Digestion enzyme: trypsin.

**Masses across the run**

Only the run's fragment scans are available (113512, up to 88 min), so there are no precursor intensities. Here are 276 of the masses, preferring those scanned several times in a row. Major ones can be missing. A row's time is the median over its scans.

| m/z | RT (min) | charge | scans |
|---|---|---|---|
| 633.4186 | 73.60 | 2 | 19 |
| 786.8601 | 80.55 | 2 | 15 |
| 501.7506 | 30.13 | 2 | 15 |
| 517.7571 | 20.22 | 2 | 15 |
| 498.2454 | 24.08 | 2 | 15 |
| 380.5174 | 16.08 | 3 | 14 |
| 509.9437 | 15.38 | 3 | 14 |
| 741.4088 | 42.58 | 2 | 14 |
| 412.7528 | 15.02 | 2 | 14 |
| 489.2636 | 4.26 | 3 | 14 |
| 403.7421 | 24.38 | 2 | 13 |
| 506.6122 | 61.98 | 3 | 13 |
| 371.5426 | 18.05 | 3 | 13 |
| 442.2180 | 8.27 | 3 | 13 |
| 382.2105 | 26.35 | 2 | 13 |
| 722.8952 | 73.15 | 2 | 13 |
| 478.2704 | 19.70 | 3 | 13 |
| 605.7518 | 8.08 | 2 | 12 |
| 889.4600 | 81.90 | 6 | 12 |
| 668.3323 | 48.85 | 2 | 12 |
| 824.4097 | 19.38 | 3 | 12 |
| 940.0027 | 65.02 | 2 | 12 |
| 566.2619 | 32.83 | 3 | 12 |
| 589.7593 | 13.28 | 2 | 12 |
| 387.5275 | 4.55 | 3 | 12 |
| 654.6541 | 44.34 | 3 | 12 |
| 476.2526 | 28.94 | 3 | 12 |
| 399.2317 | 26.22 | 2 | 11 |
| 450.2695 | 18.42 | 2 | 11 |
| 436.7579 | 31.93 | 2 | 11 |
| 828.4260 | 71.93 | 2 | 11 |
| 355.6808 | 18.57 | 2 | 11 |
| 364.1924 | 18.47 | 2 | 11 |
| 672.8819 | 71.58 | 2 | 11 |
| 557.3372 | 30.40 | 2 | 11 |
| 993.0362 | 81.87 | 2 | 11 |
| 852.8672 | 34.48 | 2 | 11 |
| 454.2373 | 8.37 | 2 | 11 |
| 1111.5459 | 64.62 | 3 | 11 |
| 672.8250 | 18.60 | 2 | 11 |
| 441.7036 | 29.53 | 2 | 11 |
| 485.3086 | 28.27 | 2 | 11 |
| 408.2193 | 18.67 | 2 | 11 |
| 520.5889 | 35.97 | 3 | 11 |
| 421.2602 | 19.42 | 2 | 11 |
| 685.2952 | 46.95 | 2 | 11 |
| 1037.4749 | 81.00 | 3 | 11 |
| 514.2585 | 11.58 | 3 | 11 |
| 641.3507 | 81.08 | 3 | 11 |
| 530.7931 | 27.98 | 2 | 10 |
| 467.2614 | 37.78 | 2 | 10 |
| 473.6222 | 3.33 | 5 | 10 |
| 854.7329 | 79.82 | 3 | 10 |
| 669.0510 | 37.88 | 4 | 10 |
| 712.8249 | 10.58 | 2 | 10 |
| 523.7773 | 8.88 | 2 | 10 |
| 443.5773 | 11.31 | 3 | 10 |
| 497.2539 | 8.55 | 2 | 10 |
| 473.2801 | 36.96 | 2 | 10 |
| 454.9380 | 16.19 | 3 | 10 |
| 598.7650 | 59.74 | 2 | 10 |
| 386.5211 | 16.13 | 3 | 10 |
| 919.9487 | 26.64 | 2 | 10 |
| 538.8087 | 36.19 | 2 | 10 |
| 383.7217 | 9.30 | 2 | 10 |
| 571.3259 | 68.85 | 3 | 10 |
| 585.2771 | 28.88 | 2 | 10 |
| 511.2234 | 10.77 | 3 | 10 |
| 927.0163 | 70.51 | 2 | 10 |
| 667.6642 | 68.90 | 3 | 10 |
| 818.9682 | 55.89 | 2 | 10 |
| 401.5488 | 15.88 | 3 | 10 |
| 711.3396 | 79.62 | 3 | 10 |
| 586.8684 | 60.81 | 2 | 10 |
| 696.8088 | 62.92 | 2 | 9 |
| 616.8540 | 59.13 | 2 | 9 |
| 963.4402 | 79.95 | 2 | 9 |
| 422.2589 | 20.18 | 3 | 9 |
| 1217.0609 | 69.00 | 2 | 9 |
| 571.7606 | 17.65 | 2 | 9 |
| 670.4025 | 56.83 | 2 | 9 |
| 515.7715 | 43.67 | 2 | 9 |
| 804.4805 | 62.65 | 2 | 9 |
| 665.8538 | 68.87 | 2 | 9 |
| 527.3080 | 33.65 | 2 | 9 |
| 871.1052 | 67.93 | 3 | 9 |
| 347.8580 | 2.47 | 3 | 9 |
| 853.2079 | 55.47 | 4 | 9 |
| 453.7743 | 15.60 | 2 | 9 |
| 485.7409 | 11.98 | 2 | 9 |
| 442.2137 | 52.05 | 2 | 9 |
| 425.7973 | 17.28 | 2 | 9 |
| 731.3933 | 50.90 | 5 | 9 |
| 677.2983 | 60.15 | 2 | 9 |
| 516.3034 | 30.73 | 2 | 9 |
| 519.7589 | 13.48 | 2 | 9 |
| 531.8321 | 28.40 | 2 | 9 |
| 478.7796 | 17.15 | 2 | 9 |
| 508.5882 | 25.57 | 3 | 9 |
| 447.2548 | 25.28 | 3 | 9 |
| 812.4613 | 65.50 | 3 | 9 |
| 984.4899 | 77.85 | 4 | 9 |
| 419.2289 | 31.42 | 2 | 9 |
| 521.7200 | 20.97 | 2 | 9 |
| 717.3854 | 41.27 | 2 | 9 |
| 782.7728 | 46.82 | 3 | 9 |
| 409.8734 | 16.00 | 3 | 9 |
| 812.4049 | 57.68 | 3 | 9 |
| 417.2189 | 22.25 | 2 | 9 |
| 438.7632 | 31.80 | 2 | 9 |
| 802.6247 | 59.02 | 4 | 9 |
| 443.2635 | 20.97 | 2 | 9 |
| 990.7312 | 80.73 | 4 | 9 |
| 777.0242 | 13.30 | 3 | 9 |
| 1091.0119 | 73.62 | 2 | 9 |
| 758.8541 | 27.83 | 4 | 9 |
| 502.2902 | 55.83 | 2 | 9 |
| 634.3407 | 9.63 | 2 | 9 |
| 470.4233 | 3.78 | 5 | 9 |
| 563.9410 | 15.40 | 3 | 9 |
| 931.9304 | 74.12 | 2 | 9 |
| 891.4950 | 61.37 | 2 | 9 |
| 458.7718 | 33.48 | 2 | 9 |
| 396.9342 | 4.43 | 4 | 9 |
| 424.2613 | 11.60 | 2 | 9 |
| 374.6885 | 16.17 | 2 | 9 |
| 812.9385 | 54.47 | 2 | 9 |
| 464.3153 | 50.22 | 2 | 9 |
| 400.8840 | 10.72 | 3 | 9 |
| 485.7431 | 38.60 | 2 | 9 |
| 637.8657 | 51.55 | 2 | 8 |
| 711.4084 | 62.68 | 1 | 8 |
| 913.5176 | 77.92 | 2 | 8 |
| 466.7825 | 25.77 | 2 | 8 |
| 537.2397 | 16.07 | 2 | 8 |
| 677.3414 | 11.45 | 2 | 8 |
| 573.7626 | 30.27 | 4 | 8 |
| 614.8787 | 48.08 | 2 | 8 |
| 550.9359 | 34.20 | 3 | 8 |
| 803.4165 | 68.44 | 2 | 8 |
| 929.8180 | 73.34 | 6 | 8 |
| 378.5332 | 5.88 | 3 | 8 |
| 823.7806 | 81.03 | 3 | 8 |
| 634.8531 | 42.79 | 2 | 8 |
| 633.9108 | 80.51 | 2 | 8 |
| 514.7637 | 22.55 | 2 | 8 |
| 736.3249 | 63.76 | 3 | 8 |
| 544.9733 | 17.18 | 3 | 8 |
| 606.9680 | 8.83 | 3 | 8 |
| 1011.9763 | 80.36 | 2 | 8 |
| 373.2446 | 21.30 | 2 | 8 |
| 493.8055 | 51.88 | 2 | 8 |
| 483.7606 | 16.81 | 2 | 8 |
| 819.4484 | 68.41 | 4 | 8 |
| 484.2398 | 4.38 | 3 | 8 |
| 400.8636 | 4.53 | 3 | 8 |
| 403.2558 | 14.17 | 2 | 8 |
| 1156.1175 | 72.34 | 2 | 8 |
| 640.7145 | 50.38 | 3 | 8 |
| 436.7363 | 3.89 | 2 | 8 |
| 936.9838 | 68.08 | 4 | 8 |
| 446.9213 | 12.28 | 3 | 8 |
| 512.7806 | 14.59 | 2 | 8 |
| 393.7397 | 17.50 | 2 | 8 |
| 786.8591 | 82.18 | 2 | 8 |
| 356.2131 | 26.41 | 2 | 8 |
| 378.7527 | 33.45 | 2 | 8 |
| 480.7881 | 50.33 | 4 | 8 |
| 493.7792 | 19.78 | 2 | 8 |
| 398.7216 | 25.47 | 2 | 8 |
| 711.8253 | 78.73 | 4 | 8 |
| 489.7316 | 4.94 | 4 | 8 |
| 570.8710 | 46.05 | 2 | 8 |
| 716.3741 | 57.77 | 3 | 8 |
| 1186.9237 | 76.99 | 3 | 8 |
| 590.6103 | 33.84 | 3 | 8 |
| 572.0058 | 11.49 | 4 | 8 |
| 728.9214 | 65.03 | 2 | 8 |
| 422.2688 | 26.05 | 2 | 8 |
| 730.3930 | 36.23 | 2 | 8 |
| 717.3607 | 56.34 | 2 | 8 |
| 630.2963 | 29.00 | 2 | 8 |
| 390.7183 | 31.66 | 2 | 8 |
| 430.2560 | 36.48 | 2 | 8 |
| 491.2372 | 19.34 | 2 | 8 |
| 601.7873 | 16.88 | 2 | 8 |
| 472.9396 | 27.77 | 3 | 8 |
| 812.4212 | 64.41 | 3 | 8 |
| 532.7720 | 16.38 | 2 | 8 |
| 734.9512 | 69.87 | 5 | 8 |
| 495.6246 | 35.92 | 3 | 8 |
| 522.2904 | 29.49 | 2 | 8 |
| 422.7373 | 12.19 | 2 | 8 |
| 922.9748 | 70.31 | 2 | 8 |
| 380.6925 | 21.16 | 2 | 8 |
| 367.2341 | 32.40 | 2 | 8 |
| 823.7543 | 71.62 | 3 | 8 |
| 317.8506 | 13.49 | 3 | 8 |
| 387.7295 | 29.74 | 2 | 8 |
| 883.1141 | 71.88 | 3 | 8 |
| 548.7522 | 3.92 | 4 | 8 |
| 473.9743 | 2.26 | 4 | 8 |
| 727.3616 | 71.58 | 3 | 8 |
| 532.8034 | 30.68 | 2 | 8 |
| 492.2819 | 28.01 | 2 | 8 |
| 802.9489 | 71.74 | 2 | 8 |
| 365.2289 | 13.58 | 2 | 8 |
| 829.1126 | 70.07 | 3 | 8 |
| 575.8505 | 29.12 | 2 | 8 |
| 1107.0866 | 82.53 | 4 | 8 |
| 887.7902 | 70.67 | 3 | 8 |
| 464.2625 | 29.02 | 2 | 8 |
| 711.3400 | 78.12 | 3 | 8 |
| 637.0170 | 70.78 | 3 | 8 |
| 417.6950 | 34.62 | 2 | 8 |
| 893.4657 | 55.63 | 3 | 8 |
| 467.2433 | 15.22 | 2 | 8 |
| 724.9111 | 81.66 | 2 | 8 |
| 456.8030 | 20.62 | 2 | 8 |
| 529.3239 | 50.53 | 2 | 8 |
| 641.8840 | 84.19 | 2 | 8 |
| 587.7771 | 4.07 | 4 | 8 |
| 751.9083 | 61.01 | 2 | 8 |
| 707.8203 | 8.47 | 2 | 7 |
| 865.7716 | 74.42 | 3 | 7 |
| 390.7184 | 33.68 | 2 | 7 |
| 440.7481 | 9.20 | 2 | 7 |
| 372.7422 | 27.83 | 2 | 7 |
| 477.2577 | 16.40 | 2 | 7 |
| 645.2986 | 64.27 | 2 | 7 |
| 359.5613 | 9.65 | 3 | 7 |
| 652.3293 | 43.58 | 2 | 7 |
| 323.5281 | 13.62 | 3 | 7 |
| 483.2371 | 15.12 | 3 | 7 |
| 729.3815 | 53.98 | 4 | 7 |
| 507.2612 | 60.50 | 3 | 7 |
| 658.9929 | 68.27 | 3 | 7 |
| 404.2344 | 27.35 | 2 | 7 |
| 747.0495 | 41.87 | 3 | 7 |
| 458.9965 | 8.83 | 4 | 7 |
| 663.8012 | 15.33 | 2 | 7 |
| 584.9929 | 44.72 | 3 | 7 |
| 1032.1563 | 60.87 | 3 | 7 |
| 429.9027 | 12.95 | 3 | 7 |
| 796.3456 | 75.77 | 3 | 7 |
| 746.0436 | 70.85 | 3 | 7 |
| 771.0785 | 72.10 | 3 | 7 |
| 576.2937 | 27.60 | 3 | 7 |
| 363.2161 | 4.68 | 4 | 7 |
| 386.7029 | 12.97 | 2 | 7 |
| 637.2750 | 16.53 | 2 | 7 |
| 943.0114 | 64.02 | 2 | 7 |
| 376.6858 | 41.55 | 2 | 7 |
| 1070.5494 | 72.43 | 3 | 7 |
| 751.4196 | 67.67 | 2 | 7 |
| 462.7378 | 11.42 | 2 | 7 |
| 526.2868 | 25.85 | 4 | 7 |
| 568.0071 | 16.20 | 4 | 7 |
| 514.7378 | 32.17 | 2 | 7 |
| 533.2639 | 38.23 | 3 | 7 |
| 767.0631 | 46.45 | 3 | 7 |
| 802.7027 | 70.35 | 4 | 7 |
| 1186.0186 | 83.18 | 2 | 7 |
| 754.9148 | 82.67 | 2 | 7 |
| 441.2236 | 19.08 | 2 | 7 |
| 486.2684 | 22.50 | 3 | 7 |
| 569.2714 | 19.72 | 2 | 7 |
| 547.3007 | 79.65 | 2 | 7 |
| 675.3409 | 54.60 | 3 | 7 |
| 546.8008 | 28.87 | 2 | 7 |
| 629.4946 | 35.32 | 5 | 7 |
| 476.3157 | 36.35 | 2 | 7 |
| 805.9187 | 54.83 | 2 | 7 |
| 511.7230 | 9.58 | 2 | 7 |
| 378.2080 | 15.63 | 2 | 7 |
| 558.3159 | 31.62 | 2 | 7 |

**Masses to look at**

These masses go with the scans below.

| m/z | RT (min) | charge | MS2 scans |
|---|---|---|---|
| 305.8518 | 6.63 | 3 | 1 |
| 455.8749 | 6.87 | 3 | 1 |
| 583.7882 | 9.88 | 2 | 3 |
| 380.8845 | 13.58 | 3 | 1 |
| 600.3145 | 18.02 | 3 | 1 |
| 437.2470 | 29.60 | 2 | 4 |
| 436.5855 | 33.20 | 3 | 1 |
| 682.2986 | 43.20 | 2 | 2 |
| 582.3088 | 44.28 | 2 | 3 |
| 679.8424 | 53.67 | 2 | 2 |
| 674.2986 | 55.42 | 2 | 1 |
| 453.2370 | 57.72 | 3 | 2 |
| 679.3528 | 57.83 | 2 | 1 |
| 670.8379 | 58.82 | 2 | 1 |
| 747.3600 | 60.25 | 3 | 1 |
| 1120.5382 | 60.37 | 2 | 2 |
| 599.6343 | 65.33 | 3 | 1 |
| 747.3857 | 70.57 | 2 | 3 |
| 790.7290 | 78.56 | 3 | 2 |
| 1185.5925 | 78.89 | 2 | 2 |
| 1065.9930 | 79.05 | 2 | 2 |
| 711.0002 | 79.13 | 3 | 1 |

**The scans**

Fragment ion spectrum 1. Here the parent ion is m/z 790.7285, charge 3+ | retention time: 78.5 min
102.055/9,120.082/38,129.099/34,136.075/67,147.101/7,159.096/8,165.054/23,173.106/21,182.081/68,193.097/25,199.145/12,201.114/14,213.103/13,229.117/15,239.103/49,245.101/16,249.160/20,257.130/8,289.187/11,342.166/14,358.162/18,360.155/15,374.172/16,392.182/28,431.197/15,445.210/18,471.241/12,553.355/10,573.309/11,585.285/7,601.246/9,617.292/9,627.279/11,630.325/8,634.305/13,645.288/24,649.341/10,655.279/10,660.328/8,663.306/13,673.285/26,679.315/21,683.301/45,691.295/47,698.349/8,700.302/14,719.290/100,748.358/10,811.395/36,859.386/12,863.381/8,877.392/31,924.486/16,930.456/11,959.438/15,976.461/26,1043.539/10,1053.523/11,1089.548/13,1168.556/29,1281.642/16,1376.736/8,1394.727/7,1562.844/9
Proposed sequence: IYDLENEVLIDELKPEFAGY
Estimated probability: 0.98
Other possibilities: none found
Marked peaks: 182.08 y1, 239.10 y2, 683.30 y6, 811.40 y7, 924.49 y8, 1053.52 y9, 1168.56 y10, 1281.64 y11, 1394.73 y12, 392.18 b3, 634.31 b5, 748.36 b6, 877.39 b7, 976.46 b8, 1089.55 b9, 374.17 b3-H2O, 859.39 b7-H2O, 959.44 b8-NH3, 249.16 a2, 229.12 internal DL, 358.16 internal DLE, 445.21 internal PEFA, 102.06 imm(E), 120.08 imm(F), 136.08 imm(Y)

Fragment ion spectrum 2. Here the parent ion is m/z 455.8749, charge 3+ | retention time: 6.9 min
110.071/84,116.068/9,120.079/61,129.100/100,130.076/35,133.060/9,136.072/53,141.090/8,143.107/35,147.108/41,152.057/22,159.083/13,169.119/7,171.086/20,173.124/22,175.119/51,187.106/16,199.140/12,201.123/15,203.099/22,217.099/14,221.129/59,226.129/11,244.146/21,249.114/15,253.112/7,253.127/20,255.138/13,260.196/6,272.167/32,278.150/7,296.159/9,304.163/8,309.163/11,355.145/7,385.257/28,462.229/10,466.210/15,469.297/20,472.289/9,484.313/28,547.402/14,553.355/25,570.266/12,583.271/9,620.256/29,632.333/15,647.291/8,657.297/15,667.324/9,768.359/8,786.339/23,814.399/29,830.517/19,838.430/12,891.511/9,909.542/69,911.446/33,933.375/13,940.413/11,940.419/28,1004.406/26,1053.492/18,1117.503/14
Proposed sequence: TFLAM[+15.9949]ESHEER
Estimated probability: 0.99
Other possibilities: none found
Marked peaks: 175.12 y1, 304.16 y2, 570.27 y4, 657.30 y5, 786.34 y6, 933.38 y7, 1004.41 y8, 1117.50 y9, 940.41 y8-CH4SO, 1053.49 y9-CH4SO, 221.13 a2, 110.07 imm(H), 120.08 imm(F)

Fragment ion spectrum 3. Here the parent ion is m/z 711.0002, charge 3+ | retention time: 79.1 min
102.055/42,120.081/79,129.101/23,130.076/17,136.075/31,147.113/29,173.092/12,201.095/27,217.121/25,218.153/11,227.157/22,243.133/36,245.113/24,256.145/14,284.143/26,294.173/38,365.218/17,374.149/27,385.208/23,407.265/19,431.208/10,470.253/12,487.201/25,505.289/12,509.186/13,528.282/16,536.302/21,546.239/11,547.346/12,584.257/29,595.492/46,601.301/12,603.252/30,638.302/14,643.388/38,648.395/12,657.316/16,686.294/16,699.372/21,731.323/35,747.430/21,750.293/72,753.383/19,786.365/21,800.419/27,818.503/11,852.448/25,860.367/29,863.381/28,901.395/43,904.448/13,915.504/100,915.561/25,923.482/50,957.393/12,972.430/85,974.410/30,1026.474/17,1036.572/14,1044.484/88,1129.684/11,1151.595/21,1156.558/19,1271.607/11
Proposed sequence: IEEDPFENLEDTYELFK
Estimated probability: 0.99
Other possibilities: none found
Marked peaks: 147.11 y1, 407.27 y3, 536.30 y4, 699.37 y5, 800.42 y6, 1044.48 y8, 1271.61 y10, 243.13 b2, 487.20 b4, 584.26 b5, 731.32 b6, 860.37 b7, 974.41 b8, 129.10 y1-H2O, 1026.47 y8-H2O, 957.39 b8-NH3, 509.19 internal EDTY, 601.30 internal PFENL, 102.06 imm(E), 120.08 imm(F), 136.08 imm(Y)
Likely also present: LLPWFDGM[+15.9949]LAADEEYFAK, 3+, precursor 711.34. Ions: 365.22 y3, 528.28 y4, 786.37 y6, 901.40 y7, 972.43 y8

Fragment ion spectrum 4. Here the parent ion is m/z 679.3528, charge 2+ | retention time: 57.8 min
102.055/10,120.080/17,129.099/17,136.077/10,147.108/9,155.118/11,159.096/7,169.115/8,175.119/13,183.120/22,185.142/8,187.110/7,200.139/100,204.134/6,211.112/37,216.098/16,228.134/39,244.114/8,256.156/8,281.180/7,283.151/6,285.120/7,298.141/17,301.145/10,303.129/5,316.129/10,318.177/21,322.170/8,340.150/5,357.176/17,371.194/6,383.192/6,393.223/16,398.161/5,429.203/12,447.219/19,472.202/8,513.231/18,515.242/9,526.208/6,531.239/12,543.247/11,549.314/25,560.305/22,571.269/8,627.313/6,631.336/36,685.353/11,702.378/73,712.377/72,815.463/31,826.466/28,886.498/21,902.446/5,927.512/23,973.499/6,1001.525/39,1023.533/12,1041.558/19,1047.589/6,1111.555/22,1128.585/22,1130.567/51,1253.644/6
Proposed sequence: NLEDAIAALENGK
Estimated probability: 0.99
Other possibilities: none found
Marked peaks: 204.13 y2, 318.18 y3, 447.22 y4, 560.31 y5, 631.34 y6, 702.38 y7, 815.46 y8, 886.50 y9, 1001.53 y10, 1130.57 y11, 228.13 b2, 357.18 b3, 472.20 b4, 187.11 y2-NH3, 685.35 y7-NH3, 340.15 b3-NH3, 526.21 b5-NH3, 200.14 a2, 371.19 internal DAIA, 102.06 imm(E)

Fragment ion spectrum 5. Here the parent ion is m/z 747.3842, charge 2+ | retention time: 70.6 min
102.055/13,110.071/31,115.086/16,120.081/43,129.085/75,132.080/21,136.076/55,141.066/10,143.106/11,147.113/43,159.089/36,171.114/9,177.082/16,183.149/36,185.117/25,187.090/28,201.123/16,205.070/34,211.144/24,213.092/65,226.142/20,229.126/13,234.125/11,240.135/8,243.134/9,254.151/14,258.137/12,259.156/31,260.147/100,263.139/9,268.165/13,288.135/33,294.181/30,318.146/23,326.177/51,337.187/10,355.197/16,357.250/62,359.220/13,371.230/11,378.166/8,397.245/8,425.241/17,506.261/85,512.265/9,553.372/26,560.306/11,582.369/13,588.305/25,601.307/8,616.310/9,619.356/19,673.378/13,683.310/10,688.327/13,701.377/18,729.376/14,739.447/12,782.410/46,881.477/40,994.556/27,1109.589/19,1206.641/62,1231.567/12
Proposed sequence: TWPDIVYLPDFK
Estimated probability: 0.99
Other possibilities: none found
Marked peaks: 147.11 y1, 294.18 y2, 506.26 y4, 782.41 y6, 881.48 y7, 994.56 y8, 1109.59 y9, 1206.64 y10, 288.14 b2, 425.24 internal PDIV, 588.31 internal PDIVY, 120.08 imm(F), 136.08 imm(Y), 159.09 imm(W)
Likely also present: M[+15.9949]GLEYVDLYLM[+15.9949]HWPVPLK, 3+, precursor 746.04. Ions: 318.15 b3, 357.25 y3, 553.37 y5, 739.45 y6

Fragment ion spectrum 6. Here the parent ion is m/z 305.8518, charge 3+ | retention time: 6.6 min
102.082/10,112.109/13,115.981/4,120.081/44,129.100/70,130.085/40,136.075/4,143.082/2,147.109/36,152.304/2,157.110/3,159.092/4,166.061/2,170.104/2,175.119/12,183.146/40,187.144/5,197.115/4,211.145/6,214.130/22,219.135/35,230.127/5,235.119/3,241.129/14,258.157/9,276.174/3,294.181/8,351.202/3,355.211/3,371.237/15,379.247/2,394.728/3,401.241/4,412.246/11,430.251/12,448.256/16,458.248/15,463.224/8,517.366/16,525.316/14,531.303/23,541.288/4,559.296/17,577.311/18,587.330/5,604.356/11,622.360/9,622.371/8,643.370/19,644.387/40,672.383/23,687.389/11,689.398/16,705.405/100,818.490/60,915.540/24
Proposed sequence: PLTRPGFK
Estimated probability: 0.99
Other possibilities: none found
Marked peaks: 294.18 y2, 351.20 y3, 448.26 y4, 604.36 y5, 705.41 y6, 818.49 y7, 211.15 b2, 622.37 b6, 130.09 y1-NH3, 276.17 y2-H2O, 587.33 y5-NH3, 687.39 y6-H2O, 401.24 y7-NH3 2+, 183.15 a2, 915.54 precursor, 355.21 internal TRP, 120.08 imm(F)

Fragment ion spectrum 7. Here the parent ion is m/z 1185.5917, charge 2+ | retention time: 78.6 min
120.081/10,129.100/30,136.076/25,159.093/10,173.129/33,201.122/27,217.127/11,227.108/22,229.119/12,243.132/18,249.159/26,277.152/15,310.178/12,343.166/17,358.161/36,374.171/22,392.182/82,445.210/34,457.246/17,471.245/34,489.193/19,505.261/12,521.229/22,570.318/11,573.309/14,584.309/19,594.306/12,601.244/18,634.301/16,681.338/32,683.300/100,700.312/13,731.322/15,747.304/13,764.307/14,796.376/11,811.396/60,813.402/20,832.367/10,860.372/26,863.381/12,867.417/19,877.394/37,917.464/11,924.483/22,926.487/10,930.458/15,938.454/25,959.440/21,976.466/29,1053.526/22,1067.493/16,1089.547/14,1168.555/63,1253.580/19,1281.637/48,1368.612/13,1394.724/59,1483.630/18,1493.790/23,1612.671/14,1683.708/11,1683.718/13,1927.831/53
The same neutral mass as scan 1, at another charge and at about the same time. The peaks in common include that scan's b9, y6, y7, y8, y9, y10, y11 and y12.
Proposed sequence: IYDLENEVLIDELKPEFAGY
Estimated probability: 0.99
Other possibilities: none found
Marked peaks: 683.30 y6, 811.40 y7, 924.48 y8, 1053.53 y9, 1168.56 y10, 1281.64 y11, 1394.72 y12, 1493.79 y13, 277.15 b2, 392.18 b3, 505.26 b4, 877.39 b7, 976.47 b8, 1089.55 b9, 374.17 b3-H2O, 731.32 b6-NH3, 860.37 b7-NH3, 959.44 b8-NH3, 249.16 a2, 201.12 internal DL-CO, 229.12 internal DL, 243.13 internal LE, 358.16 internal DLE, 445.21 internal PEFA, 471.25 internal LIDE, 120.08 imm(F), 136.08 imm(Y)

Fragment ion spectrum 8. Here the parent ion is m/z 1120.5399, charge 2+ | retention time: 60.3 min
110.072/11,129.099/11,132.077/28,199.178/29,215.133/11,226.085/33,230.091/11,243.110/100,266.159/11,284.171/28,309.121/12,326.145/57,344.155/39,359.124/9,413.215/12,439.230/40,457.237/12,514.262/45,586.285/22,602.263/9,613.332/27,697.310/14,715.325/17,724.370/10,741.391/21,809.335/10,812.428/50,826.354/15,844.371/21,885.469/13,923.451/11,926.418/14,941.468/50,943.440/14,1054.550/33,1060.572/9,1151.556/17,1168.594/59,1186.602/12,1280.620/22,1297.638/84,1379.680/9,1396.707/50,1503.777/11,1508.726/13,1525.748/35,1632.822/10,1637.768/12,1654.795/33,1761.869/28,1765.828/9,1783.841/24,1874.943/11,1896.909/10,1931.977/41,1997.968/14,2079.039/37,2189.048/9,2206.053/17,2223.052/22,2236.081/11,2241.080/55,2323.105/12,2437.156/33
Proposed sequence: NQTLEEEVENLEAQVTEHK
Estimated probability: 0.99
Other possibilities: none found
Marked peaks: 284.17 y2, 413.22 y3, 514.26 y4, 613.33 y5, 741.39 y6, 812.43 y7, 941.47 y8, 1054.55 y9, 1168.59 y10, 1297.64 y11, 1396.71 y12, 1525.75 y13, 1654.80 y14, 1783.84 y15, 1896.91 y16, 1997.97 y17, 243.11 b2, 344.16 b3, 457.24 b4, 586.29 b5, 715.33 b6, 844.37 b7, 943.44 b8, 266.16 y2-H2O, 724.37 y6-NH3, 923.45 y8-H2O, 1151.56 y10-NH3, 1280.62 y11-NH3, 1379.68 y12-NH3, 1508.73 y13-NH3, 1637.77 y14-NH3, 1765.83 y15-H2O, 226.09 b2-NH3, 326.15 b3-H2O, 439.23 b4-H2O, 697.31 b6-H2O, 826.35 b7-H2O, 926.42 b8-NH3, 110.07 imm(H)

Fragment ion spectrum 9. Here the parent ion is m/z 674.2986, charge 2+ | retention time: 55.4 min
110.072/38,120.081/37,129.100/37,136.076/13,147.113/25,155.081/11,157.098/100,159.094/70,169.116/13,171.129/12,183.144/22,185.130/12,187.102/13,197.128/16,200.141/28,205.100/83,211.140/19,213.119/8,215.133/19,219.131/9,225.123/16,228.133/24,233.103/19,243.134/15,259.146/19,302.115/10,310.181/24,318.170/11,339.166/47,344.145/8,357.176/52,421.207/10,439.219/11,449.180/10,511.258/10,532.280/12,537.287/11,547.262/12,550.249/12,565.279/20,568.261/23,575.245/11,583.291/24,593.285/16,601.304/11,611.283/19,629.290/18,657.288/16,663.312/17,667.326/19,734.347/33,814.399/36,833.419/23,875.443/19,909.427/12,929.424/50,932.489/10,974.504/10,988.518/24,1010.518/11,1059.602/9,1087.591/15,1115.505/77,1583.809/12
Proposed sequence: TMWDFVEEYK
Estimated probability: 0.99
Other possibilities: none found
Marked peaks: 147.11 y1, 439.22 y3, 568.26 y4, 667.33 y5, 814.40 y6, 929.42 y7, 1115.51 y8, 421.21 y3-H2O, 550.25 y4-H2O, 205.10 a2, 449.18 internal WDF, 120.08 imm(F), 136.08 imm(Y), 159.09 imm(W)

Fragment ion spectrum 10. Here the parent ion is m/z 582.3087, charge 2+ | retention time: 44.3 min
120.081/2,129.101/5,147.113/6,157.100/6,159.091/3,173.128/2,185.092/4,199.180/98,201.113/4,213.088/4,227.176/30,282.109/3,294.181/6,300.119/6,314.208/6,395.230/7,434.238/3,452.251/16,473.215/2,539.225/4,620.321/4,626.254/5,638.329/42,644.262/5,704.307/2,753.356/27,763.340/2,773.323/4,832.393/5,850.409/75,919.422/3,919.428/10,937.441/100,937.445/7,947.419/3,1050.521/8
Proposed sequence: LISPDWGTFK
Estimated probability: 0.99
Other possibilities: none found
Marked peaks: 147.11 y1, 294.18 y2, 395.23 y3, 452.25 y4, 638.33 y5, 753.36 y6, 850.41 y7, 937.44 y8, 1050.52 y9, 227.18 b2, 314.21 b3, 129.10 y1-H2O, 434.24 y4-H2O, 620.32 y5-H2O, 832.39 y7-H2O, 919.43 y8-H2O, 199.18 a2, 185.09 internal SP, 213.09 internal PD, 282.11 internal SPD-H2O, 300.12 internal SPD, 704.31 internal PDWGTF, 120.08 imm(F), 159.09 imm(W)

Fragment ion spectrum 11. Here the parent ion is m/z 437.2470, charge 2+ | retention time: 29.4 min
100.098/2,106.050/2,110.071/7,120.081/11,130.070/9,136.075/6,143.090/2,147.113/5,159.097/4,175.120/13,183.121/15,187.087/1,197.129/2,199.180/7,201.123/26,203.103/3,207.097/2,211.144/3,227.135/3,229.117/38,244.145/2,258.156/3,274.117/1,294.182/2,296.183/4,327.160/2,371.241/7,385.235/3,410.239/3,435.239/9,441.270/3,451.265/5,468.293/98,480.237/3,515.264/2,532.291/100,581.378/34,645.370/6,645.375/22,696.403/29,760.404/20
Proposed sequence: LDLPLM[+15.9949]R
Estimated probability: 0.98
Other possibilities: none found
Marked peaks: 175.12 y1, 435.24 y3, 532.29 y4, 645.38 y5, 760.40 y6, 229.12 b2, 258.16 y2-CH4SO, 371.24 y3-CH4SO, 468.29 y4-CH4SO, 515.26 y4-NH3, 581.38 y5-CH4SO, 696.40 y6-CH4SO, 201.12 a2, 211.14 internal LP

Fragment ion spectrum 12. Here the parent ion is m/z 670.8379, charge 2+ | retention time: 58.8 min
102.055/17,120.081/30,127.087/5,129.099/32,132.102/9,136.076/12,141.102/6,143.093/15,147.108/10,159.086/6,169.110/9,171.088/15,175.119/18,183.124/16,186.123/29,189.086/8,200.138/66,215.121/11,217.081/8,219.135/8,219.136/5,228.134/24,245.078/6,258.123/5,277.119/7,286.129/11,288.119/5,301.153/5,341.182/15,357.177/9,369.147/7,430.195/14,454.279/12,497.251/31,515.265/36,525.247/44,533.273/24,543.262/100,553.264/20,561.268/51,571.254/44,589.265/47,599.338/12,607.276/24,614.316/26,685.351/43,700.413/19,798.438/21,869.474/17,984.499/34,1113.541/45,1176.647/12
Relative to scan 4, the neutral mass is about 17.03 Da lighter. Recurring here: scan 4's b2 and b3. Moved by the same mass: scan 4's y3 to 301.15, y4 to 430.20, y6 to 614.32, y7 to 685.35, y8 to 798.44.
Proposed sequence: NLEDAIAALEN[-17.0265]GK
Estimated probability: 0.75
Other possibilities: anything else (prob. 0.25)
Marked peaks: 301.15 y3, 430.20 y4, 614.32 y6, 685.35 y7, 798.44 y8, 869.47 y9, 984.50 y10, 1113.54 y11, 228.13 b2, 357.18 b3, 186.12 y2-H2O, 200.14 a2, 102.06 imm(E)

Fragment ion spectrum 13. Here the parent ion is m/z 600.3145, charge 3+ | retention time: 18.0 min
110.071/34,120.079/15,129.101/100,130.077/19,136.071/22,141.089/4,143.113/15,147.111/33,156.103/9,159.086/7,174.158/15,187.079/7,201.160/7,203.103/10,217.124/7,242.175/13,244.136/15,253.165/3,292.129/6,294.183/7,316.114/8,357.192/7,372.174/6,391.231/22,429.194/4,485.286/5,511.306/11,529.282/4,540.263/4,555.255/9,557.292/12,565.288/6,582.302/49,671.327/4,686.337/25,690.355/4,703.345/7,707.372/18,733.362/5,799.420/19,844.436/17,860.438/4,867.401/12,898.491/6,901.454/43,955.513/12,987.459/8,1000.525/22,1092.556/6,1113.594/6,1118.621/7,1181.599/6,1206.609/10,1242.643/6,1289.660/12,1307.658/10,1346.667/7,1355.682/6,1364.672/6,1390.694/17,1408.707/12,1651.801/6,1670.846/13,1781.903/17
Proposed sequence: KGEEIEIVGHNTTPFK
Estimated probability: 0.99
Other possibilities: none found
Marked peaks: 147.11 y1, 294.18 y2, 391.23 y3, 707.37 y6, 844.44 y7, 901.45 y8, 1000.53 y9, 1113.59 y10, 1242.64 y11, 1670.85 y15, 557.29 b5, 686.34 b6, 799.42 b7, 898.49 b8, 955.51 b9, 1092.56 b10, 1206.61 b11, 1307.66 b12, 1408.71 b13, 129.10 y1-H2O, 690.36 y6-NH3, 540.26 b5-NH3, 1289.66 b12-H2O, 1390.69 b13-H2O, 203.10 internal TT, 316.11 internal GEE, 372.17 internal EEI, 110.07 imm(H), 120.08 imm(F)

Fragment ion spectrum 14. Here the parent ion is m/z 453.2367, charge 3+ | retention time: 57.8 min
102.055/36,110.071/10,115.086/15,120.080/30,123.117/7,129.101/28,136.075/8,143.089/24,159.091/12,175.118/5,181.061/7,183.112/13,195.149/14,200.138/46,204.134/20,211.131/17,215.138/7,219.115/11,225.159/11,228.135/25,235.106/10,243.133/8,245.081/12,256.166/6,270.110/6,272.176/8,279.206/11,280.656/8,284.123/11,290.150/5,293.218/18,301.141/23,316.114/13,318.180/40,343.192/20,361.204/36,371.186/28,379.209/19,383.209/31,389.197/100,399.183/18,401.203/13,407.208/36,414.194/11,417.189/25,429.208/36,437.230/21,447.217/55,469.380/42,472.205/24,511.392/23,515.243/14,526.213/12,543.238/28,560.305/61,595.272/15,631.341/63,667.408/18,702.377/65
The same neutral mass as scan 4, at another charge and at about the same time. Shared peaks include scan 4's b2, b4, y2, y3, y4, y5, y6 and y7.
Proposed sequence: NLEDAIAALENGK
Estimated probability: 0.99
Other possibilities: none found
Marked peaks: 204.13 y2, 318.18 y3, 447.22 y4, 560.31 y5, 280.66 y5 2+, 631.34 y6, 702.38 y7, 228.14 b2, 472.21 b4, 543.24 b5, 129.10 y1-H2O, 429.21 y4-H2O, 526.21 b5-NH3, 200.14 a2, 515.24 a5, 256.17 internal AIA, 316.11 internal EDA, 102.06 imm(E)

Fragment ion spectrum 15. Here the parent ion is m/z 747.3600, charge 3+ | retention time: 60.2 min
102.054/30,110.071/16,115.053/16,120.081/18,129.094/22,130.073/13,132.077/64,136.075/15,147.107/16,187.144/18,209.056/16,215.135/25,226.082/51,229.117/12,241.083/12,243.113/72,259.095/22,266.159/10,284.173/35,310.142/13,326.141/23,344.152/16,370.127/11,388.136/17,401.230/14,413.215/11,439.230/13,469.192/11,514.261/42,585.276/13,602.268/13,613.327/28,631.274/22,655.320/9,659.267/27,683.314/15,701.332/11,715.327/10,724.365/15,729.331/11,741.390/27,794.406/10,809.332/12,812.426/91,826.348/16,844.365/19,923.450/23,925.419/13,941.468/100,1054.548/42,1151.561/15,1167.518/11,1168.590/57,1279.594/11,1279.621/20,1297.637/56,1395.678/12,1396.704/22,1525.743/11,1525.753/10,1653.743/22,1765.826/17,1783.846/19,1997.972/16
The same neutral mass as scan 8, at another charge and at about the same time. The peaks in common include scan 8's y8, y9, y10, y11, y12, y13, y15 and y17.
Proposed sequence: NQTLEEEVENLEAQVTEHK
Estimated probability: 0.99
Other possibilities: none found
Marked peaks: 284.17 y2, 413.22 y3, 514.26 y4, 613.33 y5, 741.39 y6, 812.43 y7, 941.47 y8, 1054.55 y9, 1168.59 y10, 1297.64 y11, 1396.70 y12, 1525.75 y13, 1783.85 y15, 1997.97 y17, 243.11 b2, 344.15 b3, 715.33 b6, 844.37 b7, 266.16 y2-H2O, 724.37 y6-NH3, 794.41 y7-H2O, 923.45 y8-H2O, 1151.56 y10-NH3, 1279.62 y11-H2O, 1765.83 y15-H2O, 226.08 b2-NH3, 326.14 b3-H2O, 439.23 b4-H2O, 826.35 b7-H2O, 925.42 b8-H2O, 229.12 internal EV, 241.08 internal EE-H2O, 259.10 internal EE, 370.13 internal EEE-H2O, 388.14 internal EEE, 102.05 imm(E), 110.07 imm(H)

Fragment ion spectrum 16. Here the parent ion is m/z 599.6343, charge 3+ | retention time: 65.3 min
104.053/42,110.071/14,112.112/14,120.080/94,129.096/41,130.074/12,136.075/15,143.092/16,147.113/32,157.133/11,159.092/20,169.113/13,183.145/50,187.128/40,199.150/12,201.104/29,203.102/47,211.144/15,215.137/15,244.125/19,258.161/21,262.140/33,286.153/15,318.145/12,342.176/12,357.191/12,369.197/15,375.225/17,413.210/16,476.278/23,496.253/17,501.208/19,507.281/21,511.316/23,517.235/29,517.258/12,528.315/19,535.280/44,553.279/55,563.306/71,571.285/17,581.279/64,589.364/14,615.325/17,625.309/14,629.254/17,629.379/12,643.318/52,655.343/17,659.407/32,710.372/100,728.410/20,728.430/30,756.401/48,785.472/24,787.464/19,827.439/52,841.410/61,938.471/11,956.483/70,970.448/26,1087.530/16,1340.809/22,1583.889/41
Proposed sequence: TLSHGFLAEMFSTLDK
Estimated probability: 0.99
Other possibilities: none found
Marked peaks: 147.11 y1, 262.14 y2, 375.23 y3, 476.28 y4, 563.31 y5, 710.37 y6, 841.41 y7, 970.45 y8, 215.14 b2, 496.25 b5, 643.32 b6, 756.40 b7, 827.44 b8, 956.48 b9, 1087.53 b10, 244.13 y2-H2O, 625.31 b6-H2O, 938.47 b9-H2O, 615.33 a6, 728.41 a7, 104.05 imm(M), 110.07 imm(H), 120.08 imm(F)

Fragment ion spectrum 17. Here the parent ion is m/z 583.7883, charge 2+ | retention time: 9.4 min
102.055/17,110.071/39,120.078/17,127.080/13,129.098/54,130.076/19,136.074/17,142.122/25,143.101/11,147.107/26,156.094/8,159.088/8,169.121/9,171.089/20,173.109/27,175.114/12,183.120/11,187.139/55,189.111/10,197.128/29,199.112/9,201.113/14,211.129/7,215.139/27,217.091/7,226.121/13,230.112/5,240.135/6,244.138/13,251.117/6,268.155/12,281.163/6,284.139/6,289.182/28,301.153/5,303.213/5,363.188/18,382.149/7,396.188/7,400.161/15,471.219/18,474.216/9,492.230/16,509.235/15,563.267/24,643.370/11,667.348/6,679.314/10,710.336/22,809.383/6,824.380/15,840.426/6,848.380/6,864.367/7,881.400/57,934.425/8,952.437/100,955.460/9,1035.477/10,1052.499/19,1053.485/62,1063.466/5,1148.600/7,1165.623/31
Proposed sequence: ITAGNFAESEK
Estimated probability: 0.99
Other possibilities: none found
Marked peaks: 363.19 y3, 492.23 y4, 563.27 y5, 710.34 y6, 824.38 y7, 881.40 y8, 952.44 y9, 1053.49 y10, 215.14 b2, 474.22 y4-H2O, 864.37 y8-NH3, 934.43 y9-H2O, 1035.48 y10-H2O, 197.13 b2-H2O, 230.11 internal TAG, 102.06 imm(E)

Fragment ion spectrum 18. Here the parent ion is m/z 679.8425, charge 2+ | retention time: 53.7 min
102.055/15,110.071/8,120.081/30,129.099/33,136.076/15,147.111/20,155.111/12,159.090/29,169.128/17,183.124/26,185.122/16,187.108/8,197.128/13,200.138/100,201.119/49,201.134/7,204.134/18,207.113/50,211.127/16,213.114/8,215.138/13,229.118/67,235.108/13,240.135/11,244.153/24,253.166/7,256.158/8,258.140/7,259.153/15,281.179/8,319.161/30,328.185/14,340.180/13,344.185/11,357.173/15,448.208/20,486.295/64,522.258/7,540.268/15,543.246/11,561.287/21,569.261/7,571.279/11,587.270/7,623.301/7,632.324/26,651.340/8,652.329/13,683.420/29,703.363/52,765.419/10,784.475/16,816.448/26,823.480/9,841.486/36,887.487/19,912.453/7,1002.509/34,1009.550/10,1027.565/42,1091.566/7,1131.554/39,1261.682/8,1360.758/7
Relative to scan 4, the neutral mass is about 0.98 Da heavier. Recurring here: scan 4's b3 and y2. Moved by the same mass: that scan's y3 to 319.16, y4 to 448.21, y5 to 561.29, y6 to 632.32, y7 to 703.36.
Proposed sequence: NLEDAIAALEN[+0.9840]GK
Estimated probability: 0.99
Other possibilities: none found
Marked peaks: 147.11 y1, 204.13 y2, 319.16 y3, 448.21 y4, 561.29 y5, 632.32 y6, 703.36 y7, 816.45 y8, 887.49 y9, 1002.51 y10, 1131.55 y11, 357.17 b3, 543.25 b5, 187.11 y2-NH3, 200.14 a2, 102.06 imm(E)

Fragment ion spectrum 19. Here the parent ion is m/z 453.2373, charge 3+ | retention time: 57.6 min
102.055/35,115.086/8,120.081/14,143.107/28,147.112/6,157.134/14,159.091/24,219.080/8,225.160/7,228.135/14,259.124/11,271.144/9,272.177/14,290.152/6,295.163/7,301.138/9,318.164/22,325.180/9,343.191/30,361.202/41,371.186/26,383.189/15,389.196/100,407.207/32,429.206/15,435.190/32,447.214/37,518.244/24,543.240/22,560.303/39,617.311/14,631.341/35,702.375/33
Same neutral mass as scan 4, in a different charge state and at about the same time. The peaks in common include scan 4's b2, y4, y5, y6 and y7.
Proposed sequence: NLEDAIAALENGK
Estimated probability: 0.99
Other possibilities: none found
Marked peaks: 147.11 y1, 447.21 y4, 560.30 y5, 631.34 y6, 702.38 y7, 228.14 b2, 543.24 b5, 429.21 y4-H2O, 102.06 imm(E)

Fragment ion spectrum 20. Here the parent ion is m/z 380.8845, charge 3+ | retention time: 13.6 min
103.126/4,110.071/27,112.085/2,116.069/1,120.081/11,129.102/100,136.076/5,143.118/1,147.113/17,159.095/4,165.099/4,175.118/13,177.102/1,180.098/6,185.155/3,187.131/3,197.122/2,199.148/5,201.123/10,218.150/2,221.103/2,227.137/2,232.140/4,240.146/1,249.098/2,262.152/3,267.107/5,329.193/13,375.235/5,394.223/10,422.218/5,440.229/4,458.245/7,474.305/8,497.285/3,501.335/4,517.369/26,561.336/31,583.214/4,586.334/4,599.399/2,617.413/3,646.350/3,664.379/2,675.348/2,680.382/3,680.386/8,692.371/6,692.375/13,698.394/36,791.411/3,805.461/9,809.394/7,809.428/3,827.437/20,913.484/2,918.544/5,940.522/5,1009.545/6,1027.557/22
Proposed sequence: ISLEHSVISR
Estimated probability: 0.99
Other possibilities: none found
Marked peaks: 175.12 y1, 262.15 y2, 375.24 y3, 474.31 y4, 561.34 y5, 698.39 y6, 827.44 y7, 940.52 y8, 1027.56 y9, 201.12 b2, 680.39 y6-H2O, 809.43 y7-H2O, 1009.55 y9-H2O, 110.07 imm(H)

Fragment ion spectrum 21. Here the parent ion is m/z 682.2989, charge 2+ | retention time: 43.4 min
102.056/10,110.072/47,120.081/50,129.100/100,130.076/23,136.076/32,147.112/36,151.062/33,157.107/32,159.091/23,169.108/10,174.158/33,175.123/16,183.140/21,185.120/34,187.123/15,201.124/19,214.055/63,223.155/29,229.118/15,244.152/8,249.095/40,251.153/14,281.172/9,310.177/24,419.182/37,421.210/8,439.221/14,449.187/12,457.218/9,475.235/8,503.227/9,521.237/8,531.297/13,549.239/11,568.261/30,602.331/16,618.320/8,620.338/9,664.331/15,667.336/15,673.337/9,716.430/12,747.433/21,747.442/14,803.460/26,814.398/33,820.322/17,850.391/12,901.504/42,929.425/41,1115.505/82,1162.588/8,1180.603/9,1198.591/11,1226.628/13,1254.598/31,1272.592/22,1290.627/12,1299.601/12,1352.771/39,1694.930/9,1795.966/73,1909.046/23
Against scan 9, the neutral mass is about 16.00 Da heavier. Recurring here: scan 9's y1, y3, y4, y5, y6, y7 and y8.
Proposed sequence: TM[+15.9949]WDFVEEYK
Estimated probability: 0.99
Other possibilities: none found
Marked peaks: 147.11 y1, 310.18 y2, 439.22 y3, 568.26 y4, 667.34 y5, 814.40 y6, 929.43 y7, 1115.51 y8, 421.21 y3-H2O, 102.06 imm(E), 120.08 imm(F), 136.08 imm(Y), 159.09 imm(W)

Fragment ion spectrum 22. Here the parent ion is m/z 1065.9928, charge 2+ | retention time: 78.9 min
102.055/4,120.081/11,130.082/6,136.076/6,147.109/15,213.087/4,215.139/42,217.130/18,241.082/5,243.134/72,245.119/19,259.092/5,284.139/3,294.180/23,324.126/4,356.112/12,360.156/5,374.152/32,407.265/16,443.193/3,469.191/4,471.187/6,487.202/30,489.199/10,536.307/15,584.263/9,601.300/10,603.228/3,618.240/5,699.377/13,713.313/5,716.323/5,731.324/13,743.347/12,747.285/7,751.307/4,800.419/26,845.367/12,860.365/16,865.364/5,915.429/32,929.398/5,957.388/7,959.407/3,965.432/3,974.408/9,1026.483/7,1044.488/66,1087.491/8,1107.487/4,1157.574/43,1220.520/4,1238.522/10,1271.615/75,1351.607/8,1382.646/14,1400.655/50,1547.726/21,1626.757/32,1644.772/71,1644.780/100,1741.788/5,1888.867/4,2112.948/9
The same neutral mass as scan 3, at another charge and at about the same time. The peaks in common include that scan's b7, b8, y3, y4, y5, y6, y8 and y10.
Proposed sequence: IEEDPFENLEDTYELFK
Estimated probability: 0.99
Other possibilities: none found
Marked peaks: 294.18 y2, 407.27 y3, 536.31 y4, 699.38 y5, 800.42 y6, 1044.49 y8, 1157.57 y9, 1271.62 y10, 1400.66 y11, 1547.73 y12, 1644.78 y13, 243.13 b2, 487.20 b4, 731.32 b6, 860.37 b7, 974.41 b8, 1087.49 b9, 1026.48 y8-H2O, 1382.65 y11-H2O, 1626.76 y13-H2O, 1741.79 y14-H2O, 469.19 b4-H2O, 713.31 b6-H2O, 957.39 b8-NH3, 215.14 a2, 213.09 internal DP, 241.08 internal EE-H2O, 259.09 internal EE, 360.16 internal DPF, 489.20 internal EDPF, 601.30 internal PFENL, 102.06 imm(E), 120.08 imm(F), 136.08 imm(Y)

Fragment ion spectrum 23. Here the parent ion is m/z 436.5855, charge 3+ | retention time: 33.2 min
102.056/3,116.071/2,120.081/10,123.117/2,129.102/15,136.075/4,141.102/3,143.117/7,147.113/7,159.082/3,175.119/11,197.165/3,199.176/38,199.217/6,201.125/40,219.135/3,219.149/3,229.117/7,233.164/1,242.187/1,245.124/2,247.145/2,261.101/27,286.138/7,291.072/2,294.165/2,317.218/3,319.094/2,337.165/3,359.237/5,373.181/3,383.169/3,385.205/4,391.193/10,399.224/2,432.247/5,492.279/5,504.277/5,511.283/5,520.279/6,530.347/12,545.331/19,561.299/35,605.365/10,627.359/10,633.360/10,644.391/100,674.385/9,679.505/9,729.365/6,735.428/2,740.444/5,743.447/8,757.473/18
Proposed sequence: KIDYIIGLESR selected as M+1
Estimated probability: 0.99
Other possibilities: none found
Marked peaks: 175.12 y1, 391.19 y3, 504.28 y4, 561.30 y5, 674.39 y6, 242.19 b2, 520.28 b4, 633.36 b5, 245.12 y2-NH3, 373.18 y3-H2O, 492.28 a4, 605.37 a5, 102.06 imm(E), 136.08 imm(Y)

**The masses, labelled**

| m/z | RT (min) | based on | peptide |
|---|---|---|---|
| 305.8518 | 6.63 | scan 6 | PLTRPGFK |
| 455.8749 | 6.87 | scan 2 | TFLAM[+15.9949]ESHEER |
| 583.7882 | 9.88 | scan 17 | ITAGNFAESEK |
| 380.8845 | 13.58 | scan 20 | ISLEHSVISR |
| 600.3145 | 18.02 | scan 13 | KGEEIEIVGHNTTPFK |
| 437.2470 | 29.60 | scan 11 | LDLPLM[+15.9949]R |
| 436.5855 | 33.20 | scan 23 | KIDYIIGLESR selected as M+1 |
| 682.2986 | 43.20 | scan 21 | TM[+15.9949]WDFVEEYK |
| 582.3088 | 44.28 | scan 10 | LISPDWGTFK |
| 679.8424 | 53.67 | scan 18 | NLEDAIAALEN[+0.9840]GK |
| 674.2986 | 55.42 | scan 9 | TMWDFVEEYK |
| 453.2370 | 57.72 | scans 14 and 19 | NLEDAIAALENGK |
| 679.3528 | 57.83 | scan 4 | NLEDAIAALENGK |
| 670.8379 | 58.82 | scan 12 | NLEDAIAALEN[-17.0265]GK (uncertain) |
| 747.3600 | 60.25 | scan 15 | NQTLEEEVENLEAQVTEHK |
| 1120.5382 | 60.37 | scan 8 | NQTLEEEVENLEAQVTEHK |
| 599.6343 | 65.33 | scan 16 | TLSHGFLAEMFSTLDK |
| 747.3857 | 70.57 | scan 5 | TWPDIVYLPDFK |
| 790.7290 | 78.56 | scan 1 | IYDLENEVLIDELKPEFAGY |
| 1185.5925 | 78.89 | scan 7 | IYDLENEVLIDELKPEFAGY |
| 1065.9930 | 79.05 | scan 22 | IEEDPFENLEDTYELFK |
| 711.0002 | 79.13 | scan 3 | IEEDPFENLEDTYELFK |